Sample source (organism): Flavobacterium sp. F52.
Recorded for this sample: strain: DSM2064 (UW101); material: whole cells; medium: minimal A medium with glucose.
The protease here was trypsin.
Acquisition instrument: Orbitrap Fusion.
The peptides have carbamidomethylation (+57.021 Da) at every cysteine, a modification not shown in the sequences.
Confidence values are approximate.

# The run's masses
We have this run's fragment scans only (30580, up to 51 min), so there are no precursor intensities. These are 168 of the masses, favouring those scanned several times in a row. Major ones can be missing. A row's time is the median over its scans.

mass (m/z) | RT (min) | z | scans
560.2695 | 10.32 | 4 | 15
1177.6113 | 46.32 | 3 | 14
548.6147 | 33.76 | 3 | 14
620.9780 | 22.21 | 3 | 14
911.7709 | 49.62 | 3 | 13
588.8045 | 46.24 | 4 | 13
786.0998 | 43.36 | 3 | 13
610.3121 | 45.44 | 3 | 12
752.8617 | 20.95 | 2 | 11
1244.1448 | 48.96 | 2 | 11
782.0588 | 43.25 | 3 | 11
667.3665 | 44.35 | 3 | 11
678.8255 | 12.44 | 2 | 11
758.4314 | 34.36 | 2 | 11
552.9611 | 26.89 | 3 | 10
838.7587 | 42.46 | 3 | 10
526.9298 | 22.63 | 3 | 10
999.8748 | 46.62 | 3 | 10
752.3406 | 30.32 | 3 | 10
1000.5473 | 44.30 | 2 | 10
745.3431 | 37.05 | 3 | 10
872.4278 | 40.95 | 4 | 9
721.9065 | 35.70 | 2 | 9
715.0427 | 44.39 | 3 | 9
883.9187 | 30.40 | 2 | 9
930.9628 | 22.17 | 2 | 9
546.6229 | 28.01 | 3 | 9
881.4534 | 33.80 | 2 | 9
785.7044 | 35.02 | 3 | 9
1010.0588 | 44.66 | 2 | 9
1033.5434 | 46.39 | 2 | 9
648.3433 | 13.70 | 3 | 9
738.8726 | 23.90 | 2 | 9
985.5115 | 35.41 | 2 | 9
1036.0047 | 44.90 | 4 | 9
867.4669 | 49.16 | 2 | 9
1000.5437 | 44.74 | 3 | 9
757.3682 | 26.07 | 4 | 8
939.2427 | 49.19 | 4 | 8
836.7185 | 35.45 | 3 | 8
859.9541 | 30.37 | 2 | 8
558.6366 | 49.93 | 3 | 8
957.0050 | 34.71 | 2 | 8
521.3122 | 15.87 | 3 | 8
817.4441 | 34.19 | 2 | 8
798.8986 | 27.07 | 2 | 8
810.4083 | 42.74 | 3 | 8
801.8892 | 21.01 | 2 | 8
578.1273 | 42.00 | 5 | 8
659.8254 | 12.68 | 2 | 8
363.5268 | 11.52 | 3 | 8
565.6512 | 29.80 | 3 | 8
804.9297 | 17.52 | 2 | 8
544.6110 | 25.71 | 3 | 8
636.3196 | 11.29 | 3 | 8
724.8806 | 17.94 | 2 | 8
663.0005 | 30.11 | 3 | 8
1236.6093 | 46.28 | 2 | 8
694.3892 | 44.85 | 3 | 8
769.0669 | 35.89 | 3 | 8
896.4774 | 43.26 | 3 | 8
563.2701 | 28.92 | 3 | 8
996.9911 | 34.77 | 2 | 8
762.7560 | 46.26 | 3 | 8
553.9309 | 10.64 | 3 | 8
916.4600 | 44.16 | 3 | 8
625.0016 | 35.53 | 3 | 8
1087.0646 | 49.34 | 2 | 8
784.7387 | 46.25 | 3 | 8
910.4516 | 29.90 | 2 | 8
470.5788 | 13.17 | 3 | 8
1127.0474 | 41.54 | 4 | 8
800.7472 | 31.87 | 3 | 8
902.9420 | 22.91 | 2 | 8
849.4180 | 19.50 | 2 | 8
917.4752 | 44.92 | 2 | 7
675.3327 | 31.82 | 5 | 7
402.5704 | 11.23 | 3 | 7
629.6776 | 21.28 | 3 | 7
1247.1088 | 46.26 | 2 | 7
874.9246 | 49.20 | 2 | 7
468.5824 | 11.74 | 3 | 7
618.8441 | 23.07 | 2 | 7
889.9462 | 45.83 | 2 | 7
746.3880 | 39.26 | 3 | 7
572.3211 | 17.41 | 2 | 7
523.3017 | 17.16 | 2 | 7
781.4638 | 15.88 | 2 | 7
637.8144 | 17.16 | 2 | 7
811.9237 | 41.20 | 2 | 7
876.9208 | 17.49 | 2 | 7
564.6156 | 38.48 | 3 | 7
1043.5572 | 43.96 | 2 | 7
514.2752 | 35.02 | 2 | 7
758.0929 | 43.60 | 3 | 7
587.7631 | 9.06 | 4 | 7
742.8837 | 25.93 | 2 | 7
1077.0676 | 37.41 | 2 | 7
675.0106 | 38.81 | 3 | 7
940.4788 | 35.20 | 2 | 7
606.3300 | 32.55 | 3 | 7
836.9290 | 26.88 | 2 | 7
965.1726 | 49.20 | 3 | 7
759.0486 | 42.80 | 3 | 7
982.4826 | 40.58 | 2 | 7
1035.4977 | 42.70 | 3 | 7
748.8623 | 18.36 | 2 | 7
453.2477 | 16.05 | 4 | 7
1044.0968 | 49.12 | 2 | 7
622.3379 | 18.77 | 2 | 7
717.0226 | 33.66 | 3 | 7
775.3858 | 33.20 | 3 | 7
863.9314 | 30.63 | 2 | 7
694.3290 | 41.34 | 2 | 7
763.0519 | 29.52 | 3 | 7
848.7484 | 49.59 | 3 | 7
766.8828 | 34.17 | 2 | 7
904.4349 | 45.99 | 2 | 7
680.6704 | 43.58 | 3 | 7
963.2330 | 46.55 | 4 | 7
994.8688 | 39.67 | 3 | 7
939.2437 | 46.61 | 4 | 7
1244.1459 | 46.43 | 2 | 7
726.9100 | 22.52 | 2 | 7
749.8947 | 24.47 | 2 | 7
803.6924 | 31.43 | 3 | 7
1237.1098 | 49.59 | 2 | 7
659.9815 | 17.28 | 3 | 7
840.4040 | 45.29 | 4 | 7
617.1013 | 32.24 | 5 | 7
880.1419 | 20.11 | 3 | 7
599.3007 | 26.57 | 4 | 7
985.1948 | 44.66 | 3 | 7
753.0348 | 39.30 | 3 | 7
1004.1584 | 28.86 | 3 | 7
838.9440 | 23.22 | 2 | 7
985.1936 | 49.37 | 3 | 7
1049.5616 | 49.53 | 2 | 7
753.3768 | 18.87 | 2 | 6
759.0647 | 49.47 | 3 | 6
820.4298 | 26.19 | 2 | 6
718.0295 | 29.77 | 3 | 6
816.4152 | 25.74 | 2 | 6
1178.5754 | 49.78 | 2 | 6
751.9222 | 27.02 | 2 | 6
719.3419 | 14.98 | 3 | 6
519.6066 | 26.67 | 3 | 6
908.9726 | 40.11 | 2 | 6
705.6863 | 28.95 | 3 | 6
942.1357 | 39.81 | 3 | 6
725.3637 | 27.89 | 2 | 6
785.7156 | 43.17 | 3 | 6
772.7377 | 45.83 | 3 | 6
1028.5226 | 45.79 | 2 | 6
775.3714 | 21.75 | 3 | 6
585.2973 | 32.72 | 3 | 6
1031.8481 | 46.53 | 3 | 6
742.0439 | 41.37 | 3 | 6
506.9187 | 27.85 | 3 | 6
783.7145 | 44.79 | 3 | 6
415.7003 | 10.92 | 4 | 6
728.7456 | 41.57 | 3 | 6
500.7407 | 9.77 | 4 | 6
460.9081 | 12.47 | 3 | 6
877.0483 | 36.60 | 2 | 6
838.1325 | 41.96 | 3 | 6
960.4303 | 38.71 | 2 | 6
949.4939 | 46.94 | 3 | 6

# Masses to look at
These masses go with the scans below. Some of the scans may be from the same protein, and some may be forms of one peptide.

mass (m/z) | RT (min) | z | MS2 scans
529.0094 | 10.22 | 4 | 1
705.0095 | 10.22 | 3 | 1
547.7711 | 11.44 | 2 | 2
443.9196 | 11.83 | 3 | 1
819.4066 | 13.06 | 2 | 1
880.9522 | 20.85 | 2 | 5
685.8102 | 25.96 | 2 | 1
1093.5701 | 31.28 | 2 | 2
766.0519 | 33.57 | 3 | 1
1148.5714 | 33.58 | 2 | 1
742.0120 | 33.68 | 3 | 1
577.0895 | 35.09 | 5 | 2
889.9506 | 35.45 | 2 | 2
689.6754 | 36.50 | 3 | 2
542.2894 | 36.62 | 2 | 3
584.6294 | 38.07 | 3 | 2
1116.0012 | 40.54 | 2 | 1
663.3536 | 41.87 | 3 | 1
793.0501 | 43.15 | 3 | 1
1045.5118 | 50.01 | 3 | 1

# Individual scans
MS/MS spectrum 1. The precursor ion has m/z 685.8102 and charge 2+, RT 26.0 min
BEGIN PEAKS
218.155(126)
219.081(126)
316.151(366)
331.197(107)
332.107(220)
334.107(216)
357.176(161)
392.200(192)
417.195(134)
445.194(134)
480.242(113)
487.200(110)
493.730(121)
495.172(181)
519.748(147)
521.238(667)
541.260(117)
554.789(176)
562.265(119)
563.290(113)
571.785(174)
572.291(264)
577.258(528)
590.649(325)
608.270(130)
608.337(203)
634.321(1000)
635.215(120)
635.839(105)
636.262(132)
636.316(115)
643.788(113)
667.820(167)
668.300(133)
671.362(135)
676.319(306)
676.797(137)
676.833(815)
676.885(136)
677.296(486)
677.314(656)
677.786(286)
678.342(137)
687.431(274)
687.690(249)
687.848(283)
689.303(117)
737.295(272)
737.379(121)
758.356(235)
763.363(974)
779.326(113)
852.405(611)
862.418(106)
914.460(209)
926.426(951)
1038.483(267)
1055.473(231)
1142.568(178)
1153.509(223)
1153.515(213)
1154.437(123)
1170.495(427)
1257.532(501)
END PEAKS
First choice: ISDEYELENMK [99%]
Labelled peaks: 634.321 = y5 | 763.363 = y6 | 926.426 = y7 | 521.238 = y4 | 1257.532 = y10 | 677.296 = prec-NH3++ | 1170.495 = y9 | 316.151 = b3 | 737.295 = b6 | 1055.473 = y8 | 332.107 = int(SDE) | 392.200 = y3 | 495.172 = int(SDEY) | 357.176 = int(LEN) | 676.797 = prec-H2O++ | 417.195 = a4 | 445.194 = b4
Likely co-fragmented peptide: SMDWDEKFDAK, 2+, precursor 686.30. Ions: 219.081 = b2 | 334.107 = b3 | 480.242 = y4 | 608.337 = y5 | 635.215 = b5 | 737.379 = y6 | 852.405 = y7 | 1038.483 = y8 | 1153.515 = y9 | 1154.437 = b9

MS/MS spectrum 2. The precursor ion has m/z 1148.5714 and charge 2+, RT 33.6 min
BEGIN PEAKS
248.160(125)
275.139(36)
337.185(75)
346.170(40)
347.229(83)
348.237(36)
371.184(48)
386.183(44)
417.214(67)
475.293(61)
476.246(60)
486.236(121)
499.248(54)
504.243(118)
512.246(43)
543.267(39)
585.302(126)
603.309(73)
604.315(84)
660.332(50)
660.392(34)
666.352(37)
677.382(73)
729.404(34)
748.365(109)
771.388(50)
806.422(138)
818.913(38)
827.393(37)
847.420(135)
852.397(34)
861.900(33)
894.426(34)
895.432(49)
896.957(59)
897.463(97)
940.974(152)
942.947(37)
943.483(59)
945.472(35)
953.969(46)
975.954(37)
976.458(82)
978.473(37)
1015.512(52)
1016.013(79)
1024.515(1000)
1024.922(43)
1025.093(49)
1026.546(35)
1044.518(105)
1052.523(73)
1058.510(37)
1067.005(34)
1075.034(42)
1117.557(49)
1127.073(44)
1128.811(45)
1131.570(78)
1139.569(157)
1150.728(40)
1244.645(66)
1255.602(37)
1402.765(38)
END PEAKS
First choice: FTPASVGSFTGSITHETTGAVTK [99%]
Labelled peaks: 1024.515 = y21++ | 1139.569 = prec-H2O++ | 806.422 = y8 | 847.420 = y17++ | 585.302 = b6-H2O | 248.160 = y2 | 486.236 = b5-H2O | 504.243 = b5 | 1044.518 = y10 | 897.463 = y18++ M+1 | 347.229 = y3 | 1016.013 = y21-H2O++ M+1 | 603.309 = b6 | 677.382 = y7 | 417.214 = b4 | 1244.645 = y12 | 475.293 = y5 | 476.246 = a5 | 896.957 = y18++ | 943.483 = y9 | 499.248 = int(PASVGS) | 1015.512 = y21-H2O++ | 660.332 = b7 | 1075.034 = y22++ | 346.170 = b3 | 818.913 = y16++ | 894.426 = b9

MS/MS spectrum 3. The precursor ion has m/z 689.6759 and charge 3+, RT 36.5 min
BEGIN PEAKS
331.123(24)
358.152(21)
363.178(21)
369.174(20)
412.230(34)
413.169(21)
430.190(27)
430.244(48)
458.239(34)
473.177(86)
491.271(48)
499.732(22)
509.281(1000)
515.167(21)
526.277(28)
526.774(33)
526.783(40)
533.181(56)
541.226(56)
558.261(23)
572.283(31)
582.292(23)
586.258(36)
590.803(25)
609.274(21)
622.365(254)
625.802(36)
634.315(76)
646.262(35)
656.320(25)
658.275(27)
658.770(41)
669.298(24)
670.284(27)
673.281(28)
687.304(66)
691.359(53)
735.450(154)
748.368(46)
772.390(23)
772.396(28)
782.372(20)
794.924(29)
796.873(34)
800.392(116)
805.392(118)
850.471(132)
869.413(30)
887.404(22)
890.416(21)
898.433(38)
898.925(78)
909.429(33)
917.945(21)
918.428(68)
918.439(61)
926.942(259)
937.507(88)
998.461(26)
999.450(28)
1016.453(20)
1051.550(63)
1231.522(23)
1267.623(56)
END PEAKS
First choice: TLGWNDISENSDLLPAGHK [50%]; else TLGWNDISENSDLIPAGHK [50%]
Labelled peaks (best match): 509.281 = y5 | 926.942 = y17++ | 622.365 = y6 | 735.450 = y7 | 850.471 = y8 | 805.392 = y15++ | 800.392 = b7 | 937.507 = y9 | 473.177 = int(GWND) | 634.315 = y12++ | 918.428 = y17-NH3++ | 687.304 = b6 | 1051.550 = y10 | 1267.623 = y12 | 430.244 = a4 | 748.368 = y14++ | 898.433 = y16++ | 625.802 = y12-NH3++ | 796.873 = y15-NH3++ | 458.239 = b4 | 412.230 = y4 | 526.774 = y10++ M+1 | 572.283 = b5 | 869.413 = b8-H2O | 772.396 = a7 | 999.450 = b9-NH3 | 526.277 = y10++ | 430.190 = int(NDIS) | 670.284 = b6-NH3 | 998.461 = b9-H2O | 590.803 = y11++ | 331.123 = int(SEN) | 669.298 = b6-H2O | 582.292 = y11-NH3++ | 358.152 = int(GWN) | 917.945 = y17-H2O++ | 363.178 = int(PAGH) | 782.372 = b7-H2O

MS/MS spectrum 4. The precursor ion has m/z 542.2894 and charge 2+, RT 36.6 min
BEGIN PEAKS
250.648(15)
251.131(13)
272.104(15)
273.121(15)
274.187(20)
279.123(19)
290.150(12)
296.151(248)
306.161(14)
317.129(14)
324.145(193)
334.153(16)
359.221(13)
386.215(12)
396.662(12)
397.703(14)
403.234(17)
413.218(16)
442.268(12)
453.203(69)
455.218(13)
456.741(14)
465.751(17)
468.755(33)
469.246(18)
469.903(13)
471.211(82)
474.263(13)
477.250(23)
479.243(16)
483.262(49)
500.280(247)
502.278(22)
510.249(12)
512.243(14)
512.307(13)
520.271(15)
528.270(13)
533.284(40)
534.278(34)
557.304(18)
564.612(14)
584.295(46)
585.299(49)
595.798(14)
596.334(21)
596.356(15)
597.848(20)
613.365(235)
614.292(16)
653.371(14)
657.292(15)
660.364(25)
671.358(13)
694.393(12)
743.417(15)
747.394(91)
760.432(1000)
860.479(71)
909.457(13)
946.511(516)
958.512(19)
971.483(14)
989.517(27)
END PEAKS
First choice: HWFLPLDR [99%]
Labelled peaks: 760.432 = y6 | 946.511 = y7 | 296.151 = a2 | 500.280 = y4 | 613.365 = y5 | 324.145 = b2 | 471.211 = b3 | 453.203 = b3-H2O | 584.295 = b4 | 533.284 = prec-H2O++ | 596.334 = y5-NH3 | 403.234 = y3 | 334.153 = int(WF) | 250.648 = y4++ | 273.121 = y2-NH3 | 306.161 = int(WF-CO) | 909.457 = b7

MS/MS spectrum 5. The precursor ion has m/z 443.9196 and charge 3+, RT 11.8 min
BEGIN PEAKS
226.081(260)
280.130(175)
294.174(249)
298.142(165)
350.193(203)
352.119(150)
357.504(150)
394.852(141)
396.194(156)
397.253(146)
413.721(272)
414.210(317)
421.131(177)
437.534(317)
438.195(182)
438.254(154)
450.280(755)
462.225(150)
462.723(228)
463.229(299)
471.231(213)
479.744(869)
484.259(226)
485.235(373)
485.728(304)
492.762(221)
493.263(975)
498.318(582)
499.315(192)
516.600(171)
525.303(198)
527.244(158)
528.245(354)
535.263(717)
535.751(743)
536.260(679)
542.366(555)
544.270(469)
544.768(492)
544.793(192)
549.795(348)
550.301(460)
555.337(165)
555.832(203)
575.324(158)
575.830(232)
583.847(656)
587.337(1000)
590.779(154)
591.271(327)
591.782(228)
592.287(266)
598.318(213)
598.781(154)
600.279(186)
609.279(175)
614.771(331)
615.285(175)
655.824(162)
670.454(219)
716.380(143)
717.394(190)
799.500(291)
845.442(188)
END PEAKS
First choice: YGNPVEKPAVKK [90%]
Labelled peaks: 583.847 = y11++ | 498.318 = y9++ | 542.366 = y5 | 799.500 = y7 | 670.454 = y6 | 555.337 = y10++ | 575.324 = y11-NH3++ | 438.254 = prec-NH3+++

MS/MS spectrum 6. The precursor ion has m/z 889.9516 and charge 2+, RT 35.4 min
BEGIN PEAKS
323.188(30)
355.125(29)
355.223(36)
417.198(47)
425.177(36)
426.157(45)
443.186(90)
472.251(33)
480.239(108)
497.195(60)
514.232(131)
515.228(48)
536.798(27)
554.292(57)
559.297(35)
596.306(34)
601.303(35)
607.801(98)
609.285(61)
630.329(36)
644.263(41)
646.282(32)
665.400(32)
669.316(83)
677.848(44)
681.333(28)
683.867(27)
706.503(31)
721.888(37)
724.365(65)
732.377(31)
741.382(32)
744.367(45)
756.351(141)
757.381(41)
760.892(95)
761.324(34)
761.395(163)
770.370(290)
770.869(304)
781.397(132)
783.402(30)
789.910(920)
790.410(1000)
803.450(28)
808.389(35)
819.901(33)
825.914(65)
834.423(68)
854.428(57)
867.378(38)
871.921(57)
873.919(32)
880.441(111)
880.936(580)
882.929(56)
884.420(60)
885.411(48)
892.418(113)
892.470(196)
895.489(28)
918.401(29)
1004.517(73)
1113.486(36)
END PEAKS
First choice: AEPQKDLIQFEDFAK [99%]
Labelled peaks: 790.410 = y13++ M+1 | 789.910 = y13++ | 880.936 = prec-H2O++ | 756.351 = y6 | 781.397 = y13-NH3++ | 480.239 = y4 | 669.316 = b6 | 609.285 = y5 | 884.420 = y7 | 554.292 = b5 | 854.428 = y14++ | 867.378 = y7-NH3 | 808.389 = b14-NH3++ | 741.382 = y12++ | 732.377 = y12-H2O++ | 895.489 = b8

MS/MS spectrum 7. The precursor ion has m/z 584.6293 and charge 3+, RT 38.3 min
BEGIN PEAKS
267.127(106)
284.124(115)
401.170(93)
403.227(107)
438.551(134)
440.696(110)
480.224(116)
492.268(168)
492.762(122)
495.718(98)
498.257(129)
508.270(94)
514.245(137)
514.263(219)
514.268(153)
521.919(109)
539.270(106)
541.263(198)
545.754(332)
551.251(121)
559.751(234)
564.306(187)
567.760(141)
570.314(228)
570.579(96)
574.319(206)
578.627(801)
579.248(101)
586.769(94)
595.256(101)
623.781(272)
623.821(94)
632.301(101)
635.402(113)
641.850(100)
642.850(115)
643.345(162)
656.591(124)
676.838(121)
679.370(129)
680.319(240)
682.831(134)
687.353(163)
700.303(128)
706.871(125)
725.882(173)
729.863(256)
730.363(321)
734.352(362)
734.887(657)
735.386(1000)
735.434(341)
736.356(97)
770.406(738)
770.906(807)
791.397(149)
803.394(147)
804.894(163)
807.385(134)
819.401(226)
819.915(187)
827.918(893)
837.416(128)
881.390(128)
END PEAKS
First choice: no confident match

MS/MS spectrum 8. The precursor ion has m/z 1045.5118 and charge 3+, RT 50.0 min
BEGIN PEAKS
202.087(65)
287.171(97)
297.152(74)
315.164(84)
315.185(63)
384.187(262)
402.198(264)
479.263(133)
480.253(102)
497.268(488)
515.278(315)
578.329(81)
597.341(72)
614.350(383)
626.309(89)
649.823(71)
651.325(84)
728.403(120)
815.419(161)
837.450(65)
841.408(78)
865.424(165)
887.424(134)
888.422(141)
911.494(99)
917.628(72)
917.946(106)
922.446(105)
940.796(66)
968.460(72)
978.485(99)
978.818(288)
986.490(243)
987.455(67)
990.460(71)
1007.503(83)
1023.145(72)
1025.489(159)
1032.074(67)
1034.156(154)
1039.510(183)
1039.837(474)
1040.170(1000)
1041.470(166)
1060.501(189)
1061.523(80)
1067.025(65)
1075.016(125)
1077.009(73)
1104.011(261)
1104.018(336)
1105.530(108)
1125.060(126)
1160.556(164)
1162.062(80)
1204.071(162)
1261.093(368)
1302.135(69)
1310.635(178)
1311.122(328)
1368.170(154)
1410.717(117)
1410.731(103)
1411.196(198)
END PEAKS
First choice: NSLSLVNSISFEDGNEKTNVVFNYTNTK [99%]
Labelled peaks: 1040.170 = prec-NH3+++ M+1 | 497.268 = b5-H2O | 1039.837 = prec-NH3+++ | 614.350 = b6 | 1261.093 = y22++ | 1104.018 = y19++ | 515.278 = b5 | 978.818 = y26+++ M+1 | 402.198 = b4 | 384.187 = b4-H2O | 986.490 = y8 | 1060.501 = y18++ | 1039.510 = prec-H2O+++ | 1310.635 = y23++ | 1160.556 = y20++ | 1204.071 = y21++ | 815.419 = b8 | 1025.489 = b19++ | 888.422 = y7 M+1 | 887.424 = y7 | 1075.016 = b20++ | 728.403 = b7 | 917.946 = b17++ | 922.446 = y16++ | 1410.731 = y12-H2O | 911.494 = b9-NH3 | 978.485 = y26+++ | 287.171 = a3 | 626.309 = y5 | 315.164 = b3 | 1007.503 = y27+++ | 297.152 = b3-H2O | 968.460 = b18++ | 1302.135 = y23-NH3++ | 940.796 = y25+++

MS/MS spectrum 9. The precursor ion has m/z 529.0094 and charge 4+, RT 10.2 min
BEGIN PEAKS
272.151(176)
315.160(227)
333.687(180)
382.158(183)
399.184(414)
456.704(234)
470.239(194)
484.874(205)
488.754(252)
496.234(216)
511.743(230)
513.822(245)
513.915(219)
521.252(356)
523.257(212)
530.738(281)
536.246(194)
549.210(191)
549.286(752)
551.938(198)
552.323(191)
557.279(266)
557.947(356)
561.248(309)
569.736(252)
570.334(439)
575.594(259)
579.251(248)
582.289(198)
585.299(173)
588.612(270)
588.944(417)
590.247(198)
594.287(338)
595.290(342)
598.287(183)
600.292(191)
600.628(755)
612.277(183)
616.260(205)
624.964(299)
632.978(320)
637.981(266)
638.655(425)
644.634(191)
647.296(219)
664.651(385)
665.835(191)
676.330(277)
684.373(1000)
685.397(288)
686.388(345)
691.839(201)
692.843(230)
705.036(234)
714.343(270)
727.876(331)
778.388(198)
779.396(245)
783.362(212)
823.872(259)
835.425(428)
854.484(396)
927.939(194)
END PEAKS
First choice: SNLENKNTDNEGINASHKK [99%]
Labelled peaks: 684.373 = y6 | 549.286 = y10++ | 570.334 = y5 | 835.425 = y15++ | 854.484 = y8 | 714.343 = y13++ | 557.279 = y15+++ | 637.981 = y17+++ | 783.362 = b7-NH3 | 778.388 = y14++ | 552.323 = y5-H2O | 600.292 = y16+++ | 598.287 = y11-NH3++ | 333.687 = y6-H2O++

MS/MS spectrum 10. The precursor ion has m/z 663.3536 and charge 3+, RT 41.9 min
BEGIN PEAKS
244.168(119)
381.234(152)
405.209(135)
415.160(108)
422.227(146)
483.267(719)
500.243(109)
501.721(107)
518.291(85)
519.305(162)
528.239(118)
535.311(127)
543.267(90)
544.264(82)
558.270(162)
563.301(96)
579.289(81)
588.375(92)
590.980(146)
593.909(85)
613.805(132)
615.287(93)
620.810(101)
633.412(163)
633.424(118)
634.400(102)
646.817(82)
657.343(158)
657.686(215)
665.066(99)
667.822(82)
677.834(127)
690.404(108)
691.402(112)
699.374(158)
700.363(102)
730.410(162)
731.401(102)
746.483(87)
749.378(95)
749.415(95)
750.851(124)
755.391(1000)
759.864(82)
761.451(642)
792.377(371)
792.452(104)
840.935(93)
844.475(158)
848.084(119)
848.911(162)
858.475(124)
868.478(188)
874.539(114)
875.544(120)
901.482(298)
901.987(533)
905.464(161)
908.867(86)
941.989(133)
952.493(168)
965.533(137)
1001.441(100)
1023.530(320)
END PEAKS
First choice: KLYVWFDAPIGYISSTK [90%]
Labelled peaks: 755.391 = y7 | 483.267 = y9++ | 1023.530 = b8 | 657.686 = prec-NH3+++ | 868.478 = y8 | 952.493 = b7 | 657.343 = prec-H2O+++ | 422.227 = y4 | 965.533 = y9 | 535.311 = y5 | 690.404 = b5 | 518.291 = y5-NH3
Likely co-fragmented peptide: NADNIDKDNLLQYIIPK, 3+, precursor 663.02. Ions: 244.168 = y2 | 415.160 = b4 | 528.239 = b5 | 761.451 = y6 | 874.539 = y7

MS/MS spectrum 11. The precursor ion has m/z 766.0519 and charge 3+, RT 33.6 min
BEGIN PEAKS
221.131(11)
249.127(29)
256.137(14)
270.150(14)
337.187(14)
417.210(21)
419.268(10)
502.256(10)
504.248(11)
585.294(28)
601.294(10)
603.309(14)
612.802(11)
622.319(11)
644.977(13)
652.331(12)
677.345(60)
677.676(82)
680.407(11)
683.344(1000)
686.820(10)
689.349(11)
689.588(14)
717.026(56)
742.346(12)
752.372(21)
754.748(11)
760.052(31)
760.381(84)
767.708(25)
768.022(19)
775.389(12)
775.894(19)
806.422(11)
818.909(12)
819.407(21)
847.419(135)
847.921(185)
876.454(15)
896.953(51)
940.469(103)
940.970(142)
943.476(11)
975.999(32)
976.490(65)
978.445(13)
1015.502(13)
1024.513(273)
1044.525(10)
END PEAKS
The same neutral mass as scan 2, in a different charge state and at about the same time. Shared peaks include scan 2's b6, y8, y9, y10, y16++, y17++, y18++ and y21++.
First choice: FTPASVGSFTGSITHETTGAVTK [90%]
Labelled peaks: 683.344 = y21+++ | 1024.513 = y21++ | 847.921 = y17++ M+1 | 940.970 = y19++ M+1 | 847.419 = y17++ | 940.469 = y19++ | 760.381 = prec-NH3+++ | 717.026 = y22+++ | 896.953 = y18++ | 975.999 = y20++ | 760.052 = prec-H2O+++ | 249.127 = b2 | 585.294 = b6-H2O | 819.407 = y16++ M+1 | 417.210 = b4 | 775.894 = y15++ M+1 | 603.309 = b6 | 1015.502 = y21-H2O++ | 775.389 = y15++ | 818.909 = y16++ | 504.248 = b5 | 806.422 = y8 | 943.476 = y9 | 221.131 = a2 | 1044.525 = y10

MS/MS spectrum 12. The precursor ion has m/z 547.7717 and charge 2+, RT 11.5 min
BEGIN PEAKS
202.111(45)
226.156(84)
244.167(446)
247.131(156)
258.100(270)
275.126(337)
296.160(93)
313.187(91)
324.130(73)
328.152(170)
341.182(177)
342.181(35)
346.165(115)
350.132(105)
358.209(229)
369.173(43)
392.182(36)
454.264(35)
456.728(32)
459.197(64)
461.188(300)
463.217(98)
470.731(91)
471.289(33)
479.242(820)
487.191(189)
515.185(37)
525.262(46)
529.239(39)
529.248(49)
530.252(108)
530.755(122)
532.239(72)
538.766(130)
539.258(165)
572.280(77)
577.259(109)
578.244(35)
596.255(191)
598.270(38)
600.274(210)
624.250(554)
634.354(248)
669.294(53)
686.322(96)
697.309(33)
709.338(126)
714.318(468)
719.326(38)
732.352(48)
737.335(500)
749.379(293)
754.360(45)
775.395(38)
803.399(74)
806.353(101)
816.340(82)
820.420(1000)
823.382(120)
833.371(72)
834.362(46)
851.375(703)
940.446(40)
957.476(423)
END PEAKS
First choice: HHADYLNPK [99%]
Labelled peaks: 820.420 = y7 | 479.242 = y8++ | 851.375 = b7 | 624.250 = b5 | 737.335 = b6 | 244.167 = y2 | 957.476 = y8 | 275.126 = b2 | 461.188 = b4 | 749.379 = y6 | 634.354 = y5 | 358.209 = y3 | 596.255 = a5 | 487.191 = int(HADY) | 341.182 = y3-NH3 | 328.152 = b3-H2O | 539.258 = prec-NH3++ | 247.131 = a2 | 538.766 = prec-H2O++ | 709.338 = a6 | 823.382 = a7 | 346.165 = b3 | 350.132 = int(ADY) | 463.217 = int(ADYL) | 470.731 = y8-NH3++ | 226.156 = y2-H2O | 803.399 = y7-NH3 | 324.130 = int(HAD) | 833.371 = b7-H2O | 732.352 = y6-NH3 | 834.362 = b7-NH3 | 369.173 = b6++ | 940.446 = y8-NH3 | 719.326 = b6-H2O | 392.182 = int(DYL) | 454.264 = y4-NH3 | 471.289 = y4

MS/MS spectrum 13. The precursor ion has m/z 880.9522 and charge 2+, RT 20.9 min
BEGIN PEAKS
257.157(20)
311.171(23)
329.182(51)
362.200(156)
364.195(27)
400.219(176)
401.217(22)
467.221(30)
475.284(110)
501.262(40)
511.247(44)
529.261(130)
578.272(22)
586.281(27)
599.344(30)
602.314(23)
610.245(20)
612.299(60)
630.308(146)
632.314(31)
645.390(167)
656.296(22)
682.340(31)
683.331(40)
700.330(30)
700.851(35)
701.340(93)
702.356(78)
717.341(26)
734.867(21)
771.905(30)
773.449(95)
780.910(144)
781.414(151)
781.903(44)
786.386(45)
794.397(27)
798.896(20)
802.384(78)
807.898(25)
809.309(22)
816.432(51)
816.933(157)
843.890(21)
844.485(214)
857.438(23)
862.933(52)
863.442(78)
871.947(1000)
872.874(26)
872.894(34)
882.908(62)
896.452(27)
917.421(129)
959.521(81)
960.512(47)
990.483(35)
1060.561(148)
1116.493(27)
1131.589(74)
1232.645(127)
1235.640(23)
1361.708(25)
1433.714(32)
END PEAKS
First choice: EAKAETATDAQGLLSQK [99%]
Labelled peaks: 871.947 = prec-H2O++ | 844.485 = y8 | 400.219 = b4 | 645.390 = y6 | 362.200 = y3 | 781.414 = y15++ M+1 | 1060.561 = y10 | 630.308 = b6 | 780.910 = y15++ | 529.261 = b5 | 917.421 = b9 | 1232.645 = y12 | 475.284 = y4 | 773.449 = y7 | 701.340 = b7 | 959.521 = y9 | 802.384 = b8 | 1131.589 = y11 | 612.299 = b6-H2O | 816.432 = y16++ | 329.182 = b3 | 511.247 = b5-H2O | 501.262 = a5 | 683.331 = b7-H2O | 771.905 = y15-H2O++ | 807.898 = b16++ | 1361.708 = y13 | 311.171 = b3-H2O | 602.314 = a6 | 578.272 = b12-H2O++ | 734.867 = b15-H2O++ | 798.896 = b16-H2O++

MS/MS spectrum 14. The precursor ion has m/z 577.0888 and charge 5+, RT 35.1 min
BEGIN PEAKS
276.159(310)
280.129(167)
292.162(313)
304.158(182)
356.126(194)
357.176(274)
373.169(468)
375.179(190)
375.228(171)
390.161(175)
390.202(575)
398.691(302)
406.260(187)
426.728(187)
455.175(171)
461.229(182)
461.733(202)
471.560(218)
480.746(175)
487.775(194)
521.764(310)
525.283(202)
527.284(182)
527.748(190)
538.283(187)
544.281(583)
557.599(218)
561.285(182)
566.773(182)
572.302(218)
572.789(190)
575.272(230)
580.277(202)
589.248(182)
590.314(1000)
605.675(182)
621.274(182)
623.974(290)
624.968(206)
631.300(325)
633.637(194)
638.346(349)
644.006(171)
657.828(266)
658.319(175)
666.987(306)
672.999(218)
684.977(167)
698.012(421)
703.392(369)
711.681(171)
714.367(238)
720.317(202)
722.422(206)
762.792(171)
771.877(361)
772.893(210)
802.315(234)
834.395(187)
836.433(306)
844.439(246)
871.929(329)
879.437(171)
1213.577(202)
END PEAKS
First choice: FLSHITYHSLDIDKEESYLSLNEK [90%]
Labelled peaks: 590.314 = y5 | 390.202 = y3 | 373.169 = y3-NH3 | 703.392 = y6 | 771.877 = b13++ | 276.159 = y2 | 357.176 = int(LNE) | 657.828 = b11++ | 844.439 = b7-H2O | 714.367 = b12++ | 572.302 = y5-H2O

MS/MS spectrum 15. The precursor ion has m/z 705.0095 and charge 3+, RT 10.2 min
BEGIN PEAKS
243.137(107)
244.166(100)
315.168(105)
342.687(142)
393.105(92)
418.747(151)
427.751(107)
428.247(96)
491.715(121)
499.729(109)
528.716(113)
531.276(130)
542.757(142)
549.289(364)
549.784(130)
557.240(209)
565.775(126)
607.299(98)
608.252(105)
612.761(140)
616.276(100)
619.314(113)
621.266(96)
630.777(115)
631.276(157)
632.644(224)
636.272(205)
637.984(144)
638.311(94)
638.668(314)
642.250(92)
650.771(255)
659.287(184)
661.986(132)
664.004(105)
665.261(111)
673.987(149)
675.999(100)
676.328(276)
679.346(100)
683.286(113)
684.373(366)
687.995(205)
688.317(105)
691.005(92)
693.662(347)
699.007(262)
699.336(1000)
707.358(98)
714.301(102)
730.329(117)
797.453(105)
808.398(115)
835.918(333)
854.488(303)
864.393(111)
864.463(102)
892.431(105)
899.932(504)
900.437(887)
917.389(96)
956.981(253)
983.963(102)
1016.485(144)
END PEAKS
The same neutral mass as scan 9, in a different charge state and at about the same time. Shared peaks include scan 9's y6, y8, y10++ and y17+++.
First choice: SNLENKNTDNEGINASHKK [90%]
Labelled peaks: 699.336 = prec-NH3+++ | 900.437 = y16++ M+1 | 899.932 = y16++ | 684.373 = y6 | 549.289 = y10++ | 854.488 = y8 | 699.007 = prec-H2O+++ | 557.240 = b10-NH3++ | 418.747 = y8-H2O++ | 637.984 = y17+++ | 342.687 = y6++ | 499.729 = b9-H2O++ | 427.751 = y8++ | 315.168 = b3 | 797.453 = y7 | 983.963 = b18++ | 675.999 = y18+++ | 621.266 = b11-H2O++

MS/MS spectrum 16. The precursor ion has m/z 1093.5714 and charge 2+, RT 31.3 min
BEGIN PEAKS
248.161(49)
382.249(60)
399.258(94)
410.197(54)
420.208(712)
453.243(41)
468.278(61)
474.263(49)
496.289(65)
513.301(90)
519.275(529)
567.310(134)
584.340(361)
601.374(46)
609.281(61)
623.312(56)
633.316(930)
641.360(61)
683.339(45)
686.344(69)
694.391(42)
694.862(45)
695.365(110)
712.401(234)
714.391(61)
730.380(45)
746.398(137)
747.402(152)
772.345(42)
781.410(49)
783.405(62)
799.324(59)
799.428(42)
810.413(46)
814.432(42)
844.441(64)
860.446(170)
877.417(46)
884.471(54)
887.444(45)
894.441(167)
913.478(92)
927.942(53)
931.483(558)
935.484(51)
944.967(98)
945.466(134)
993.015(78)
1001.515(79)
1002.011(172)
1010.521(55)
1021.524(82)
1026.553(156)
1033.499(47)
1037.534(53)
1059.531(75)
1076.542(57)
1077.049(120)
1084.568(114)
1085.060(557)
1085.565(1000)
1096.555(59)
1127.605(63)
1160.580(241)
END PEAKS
First choice: LALTNAQSNLTQANINVGDTK [99%]
Labelled peaks: 1085.565 = prec-NH3++ M+1 | 633.316 = y6 | 420.208 = y4 | 931.483 = y9 | 1085.060 = prec-NH3++ | 519.275 = y5 | 584.340 = b6 | 1160.580 = y11 | 712.401 = b7 | 1002.011 = y19++ M+1 | 860.446 = y8 | 894.441 = y17++ | 1026.553 = b10 | 746.398 = y7 | 567.310 = b6-NH3 | 945.466 = y18++ M+1 | 1084.568 = prec-H2O++ | 695.365 = b7-NH3 | 944.967 = y18++ | 399.258 = b4 | 913.478 = b9 | 513.301 = b5 | 1001.515 = y19++ | 993.015 = y19-NH3++ | 1059.531 = y10 | 1127.605 = b11 | 248.161 = y2 | 781.410 = b8-H2O | 694.391 = b7-H2O | 799.428 = b8

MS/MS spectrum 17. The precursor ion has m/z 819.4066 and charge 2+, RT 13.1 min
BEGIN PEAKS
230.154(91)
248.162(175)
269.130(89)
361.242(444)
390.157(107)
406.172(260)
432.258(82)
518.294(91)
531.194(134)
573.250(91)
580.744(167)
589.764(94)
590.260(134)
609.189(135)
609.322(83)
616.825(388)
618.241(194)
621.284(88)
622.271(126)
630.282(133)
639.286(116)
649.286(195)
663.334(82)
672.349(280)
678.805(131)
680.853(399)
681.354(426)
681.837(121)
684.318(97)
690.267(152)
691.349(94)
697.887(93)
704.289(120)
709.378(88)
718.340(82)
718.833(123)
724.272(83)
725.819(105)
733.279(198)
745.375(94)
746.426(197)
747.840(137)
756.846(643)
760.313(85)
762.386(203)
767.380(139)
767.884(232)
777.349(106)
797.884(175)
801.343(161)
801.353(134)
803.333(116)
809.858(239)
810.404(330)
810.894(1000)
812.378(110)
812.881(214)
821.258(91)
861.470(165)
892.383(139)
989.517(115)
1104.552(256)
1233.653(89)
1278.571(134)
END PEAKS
First choice: NYQKDQDGQTVITK [99%]
Labelled peaks: 810.894 = prec-NH3++ | 361.242 = y3 | 681.354 = y12++ M+1 | 680.853 = y12++ | 616.825 = y11++ | 810.404 = prec-H2O++ | 672.349 = y12-NH3++ | 406.172 = b3 | 1104.552 = y10 | 762.386 = y13++ | 746.426 = y7 | 649.286 = b5 | 248.162 = y2 | 580.744 = b10-H2O++ | 861.470 = y8 | 892.383 = b7 | 590.260 = b10++ M+1 | 630.282 = b11-H2O++ | 639.286 = b11++ | 989.517 = y9 | 777.349 = b6 | 589.764 = b10++ | 230.154 = y2-H2O | 760.313 = b6-NH3

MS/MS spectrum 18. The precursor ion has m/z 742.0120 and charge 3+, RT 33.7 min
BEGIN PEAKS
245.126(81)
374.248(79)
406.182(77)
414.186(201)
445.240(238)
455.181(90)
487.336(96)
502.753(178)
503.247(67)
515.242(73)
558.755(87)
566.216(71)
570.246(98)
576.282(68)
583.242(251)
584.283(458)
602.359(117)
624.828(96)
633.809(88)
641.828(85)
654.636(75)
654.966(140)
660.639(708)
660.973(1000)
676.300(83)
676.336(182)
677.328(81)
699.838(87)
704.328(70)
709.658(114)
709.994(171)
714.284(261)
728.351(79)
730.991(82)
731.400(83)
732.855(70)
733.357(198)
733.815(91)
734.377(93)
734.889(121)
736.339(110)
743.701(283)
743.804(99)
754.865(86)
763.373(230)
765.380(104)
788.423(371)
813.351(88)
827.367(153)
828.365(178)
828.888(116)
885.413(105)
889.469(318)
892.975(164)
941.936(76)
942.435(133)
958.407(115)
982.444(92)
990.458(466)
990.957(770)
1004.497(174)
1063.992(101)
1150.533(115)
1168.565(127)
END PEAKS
First choice: PFPNNEQMVYDTGEDLKAR [99%]
Labelled peaks: 660.973 = y17+++ M+1 | 990.957 = y17++ M+1 | 660.639 = y17+++ | 990.458 = y17++ | 584.283 = y10++ | 788.423 = y7 | 889.469 = y8 | 714.284 = int(PNNEQM) | 583.242 = int(PNNEQ) | 445.240 = y8++ | 763.373 = y13++ | 502.753 = y9++ | 1004.497 = y9 | 709.994 = y18+++ M+1 | 827.367 = b7 | 942.435 = y16++ M+1 | 602.359 = y5 | 958.407 = b8 | 1150.533 = y10-NH3 | 709.658 = y18+++ | 736.339 = prec-NH3+++ | 1063.992 = y18++ | 487.336 = y4 | 633.809 = y11++ | 754.865 = y13-NH3++ | 731.400 = y6 | 245.126 = b2 | 374.248 = y3 | 941.936 = y16++

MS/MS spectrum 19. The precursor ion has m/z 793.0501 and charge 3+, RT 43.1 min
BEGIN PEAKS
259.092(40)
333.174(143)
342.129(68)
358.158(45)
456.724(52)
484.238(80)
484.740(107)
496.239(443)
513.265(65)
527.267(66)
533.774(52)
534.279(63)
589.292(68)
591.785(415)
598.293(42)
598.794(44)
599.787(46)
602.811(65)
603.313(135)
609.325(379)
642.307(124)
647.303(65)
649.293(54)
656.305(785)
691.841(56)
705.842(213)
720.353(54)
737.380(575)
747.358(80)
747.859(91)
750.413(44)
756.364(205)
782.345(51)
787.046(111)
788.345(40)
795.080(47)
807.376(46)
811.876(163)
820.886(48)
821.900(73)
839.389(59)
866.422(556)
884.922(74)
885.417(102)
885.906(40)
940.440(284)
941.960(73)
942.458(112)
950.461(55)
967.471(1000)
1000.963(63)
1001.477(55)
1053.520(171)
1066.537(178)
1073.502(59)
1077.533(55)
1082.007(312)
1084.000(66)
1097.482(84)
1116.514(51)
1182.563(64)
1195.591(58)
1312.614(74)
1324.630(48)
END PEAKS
First choice: TLYDKGDFIEEVTEQLYDAK [99%]
Labelled peaks: 967.471 = y8 | 656.305 = b11++ | 737.380 = y6 | 866.422 = y7 | 496.239 = y4 | 591.785 = b10++ | 609.325 = y5 | 1082.007 = y18++ | 940.440 = b8 | 705.842 = b12++ | 756.364 = b13++ | 1066.537 = y9 | 1053.520 = b9 | 811.876 = b14-H2O++ | 333.174 = y3 | 603.313 = b5-H2O | 787.046 = prec-H2O+++ | 885.417 = b15++ M+1 | 747.859 = b13-NH3++ | 484.238 = y8++ | 747.358 = b13-H2O++ | 884.922 = b15++ | 589.292 = y10-H2O++ | 527.267 = b9++ | 647.303 = b11-H2O++ | 1182.563 = b10 | 534.279 = y9++ M+1 | 1073.502 = y18-NH3++ | 1195.591 = y10 | 720.353 = y6-NH3 | 533.774 = y9++ | 820.886 = b14++ | 1324.630 = y11 | 358.158 = int(EEV) | 598.794 = y10++ M+1 | 598.293 = y10++ | 259.092 = int(EE)

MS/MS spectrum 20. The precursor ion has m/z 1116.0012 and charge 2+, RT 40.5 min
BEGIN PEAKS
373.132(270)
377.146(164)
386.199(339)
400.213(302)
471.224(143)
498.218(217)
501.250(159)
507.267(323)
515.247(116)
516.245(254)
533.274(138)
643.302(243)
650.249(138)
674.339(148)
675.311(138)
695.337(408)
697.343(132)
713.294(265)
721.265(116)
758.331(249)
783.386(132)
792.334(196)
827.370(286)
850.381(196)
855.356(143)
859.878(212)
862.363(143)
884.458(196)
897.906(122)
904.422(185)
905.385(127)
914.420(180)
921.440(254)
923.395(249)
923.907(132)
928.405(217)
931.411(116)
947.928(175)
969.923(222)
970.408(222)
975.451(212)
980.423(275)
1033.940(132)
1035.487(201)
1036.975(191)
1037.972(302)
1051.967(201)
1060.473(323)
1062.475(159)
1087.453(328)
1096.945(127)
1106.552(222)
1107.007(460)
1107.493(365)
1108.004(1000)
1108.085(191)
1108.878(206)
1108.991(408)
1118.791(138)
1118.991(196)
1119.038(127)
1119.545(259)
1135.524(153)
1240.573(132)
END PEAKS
First choice: ASLNEQDYLHSFMSTMTQK [99%]
Labelled peaks: 1107.007 = prec-H2O++ | 695.337 = y6 | 1107.493 = prec-NH3++ | 386.199 = b4 | 507.267 = y4 | 1060.473 = y9 | 980.423 = y16++ | 373.132 = int(EQD) | 758.331 = b7 | 923.395 = y15++ | 643.302 = b6 | 969.923 = b17-H2O++ | 970.408 = b17-NH3++ | 498.218 = b5-NH3 | 928.405 = b16++ | 850.381 = y14-NH3++ | 1036.975 = y17++ | 914.420 = y15-H2O++ | 1033.940 = b18-H2O++ | 1240.573 = b11-H2O | 515.247 = b5

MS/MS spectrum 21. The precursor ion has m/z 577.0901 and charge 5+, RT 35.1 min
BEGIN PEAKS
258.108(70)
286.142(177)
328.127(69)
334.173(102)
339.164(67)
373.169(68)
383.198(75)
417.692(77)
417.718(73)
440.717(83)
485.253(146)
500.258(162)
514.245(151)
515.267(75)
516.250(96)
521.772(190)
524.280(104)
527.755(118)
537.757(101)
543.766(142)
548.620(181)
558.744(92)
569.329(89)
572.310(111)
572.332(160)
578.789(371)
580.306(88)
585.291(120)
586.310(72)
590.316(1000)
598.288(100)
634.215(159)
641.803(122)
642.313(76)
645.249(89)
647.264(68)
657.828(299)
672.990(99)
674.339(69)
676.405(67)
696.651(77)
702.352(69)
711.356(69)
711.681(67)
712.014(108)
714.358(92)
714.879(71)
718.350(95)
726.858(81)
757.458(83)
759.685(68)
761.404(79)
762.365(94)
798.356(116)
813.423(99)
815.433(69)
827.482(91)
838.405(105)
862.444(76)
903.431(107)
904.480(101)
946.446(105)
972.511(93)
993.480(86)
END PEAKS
Same precursor as scan 14 and at about the same time. The peaks in common include that scan's b11++, b12++ and y5.
First choice: FLSHITYHSLDIDKEESYLSLNEK [90%]
Labelled peaks: 590.316 = y5 | 657.828 = b11++ | 500.258 = b8++ | 485.253 = b4 | 543.766 = b9++ | 572.310 = y5-H2O | 714.358 = b12++ | 862.444 = b7 | 373.169 = y3-NH3

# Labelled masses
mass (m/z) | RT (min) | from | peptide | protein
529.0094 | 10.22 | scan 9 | SNLENKNTDNEGINASHKK | -
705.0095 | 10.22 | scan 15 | SNLENKNTDNEGINASHKK | -
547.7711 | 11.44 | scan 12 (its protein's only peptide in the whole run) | HHADYLNPK | L-2,4-diaminobutyrate decarboxylase (A0ABY0LIP7) (rests on one peptide)
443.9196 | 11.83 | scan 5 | YGNPVEKPAVKK | -
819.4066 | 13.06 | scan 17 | NYQKDQDGQTVITK | -
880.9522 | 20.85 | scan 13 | EAKAETATDAQGLLSQK | -
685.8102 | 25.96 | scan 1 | ISDEYELENMK | Methyl-accepting chemotaxis protein (A0ABY0LR81)
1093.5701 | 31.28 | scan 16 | LALTNAQSNLTQANINVGDTK | -
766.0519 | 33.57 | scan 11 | FTPASVGSFTGSITHETTGAVTK | -
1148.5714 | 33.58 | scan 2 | FTPASVGSFTGSITHETTGAVTK | -
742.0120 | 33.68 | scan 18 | PFPNNEQMVYDTGEDLKAR | -
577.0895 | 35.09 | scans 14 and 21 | FLSHITYHSLDIDKEESYLSLNEK | -
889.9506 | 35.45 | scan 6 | AEPQKDLIQFEDFAK | metG
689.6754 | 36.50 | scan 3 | TLGWNDISENSDLLPAGHK (I or L uncertain) | metG
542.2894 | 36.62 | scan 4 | HWFLPLDR | metG
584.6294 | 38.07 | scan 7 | unassigned | -
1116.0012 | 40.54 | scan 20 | ASLNEQDYLHSFMSTMTQK | Methyl-accepting chemotaxis protein (A0ABY0LR81)
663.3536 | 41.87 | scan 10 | KLYVWFDAPIGYISSTK | metG
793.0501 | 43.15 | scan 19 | TLYDKGDFIEEVTEQLYDAK | metG
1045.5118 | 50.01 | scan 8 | NSLSLVNSISFEDGNEKTNVVFNYTNTK | -

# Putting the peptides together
- Scans 1 and 20: 2 peptides of Methyl-accepting chemotaxis protein (SAMN02927916_2106, A0ABY0LR81, Flavobacterium anhuiense). These scans cover residues 5-23 and 195-205 of its 284 residues.
- Scans 3, 4, 6, 10 and 19: 5 peptides of Methionine--tRNA ligase (metG, A0AAC9CZI2, Flavobacterium anhuiense). These scans cover residues 114-133, 191-198, 255-271, 544-562 and 599-613 of its 711 residues.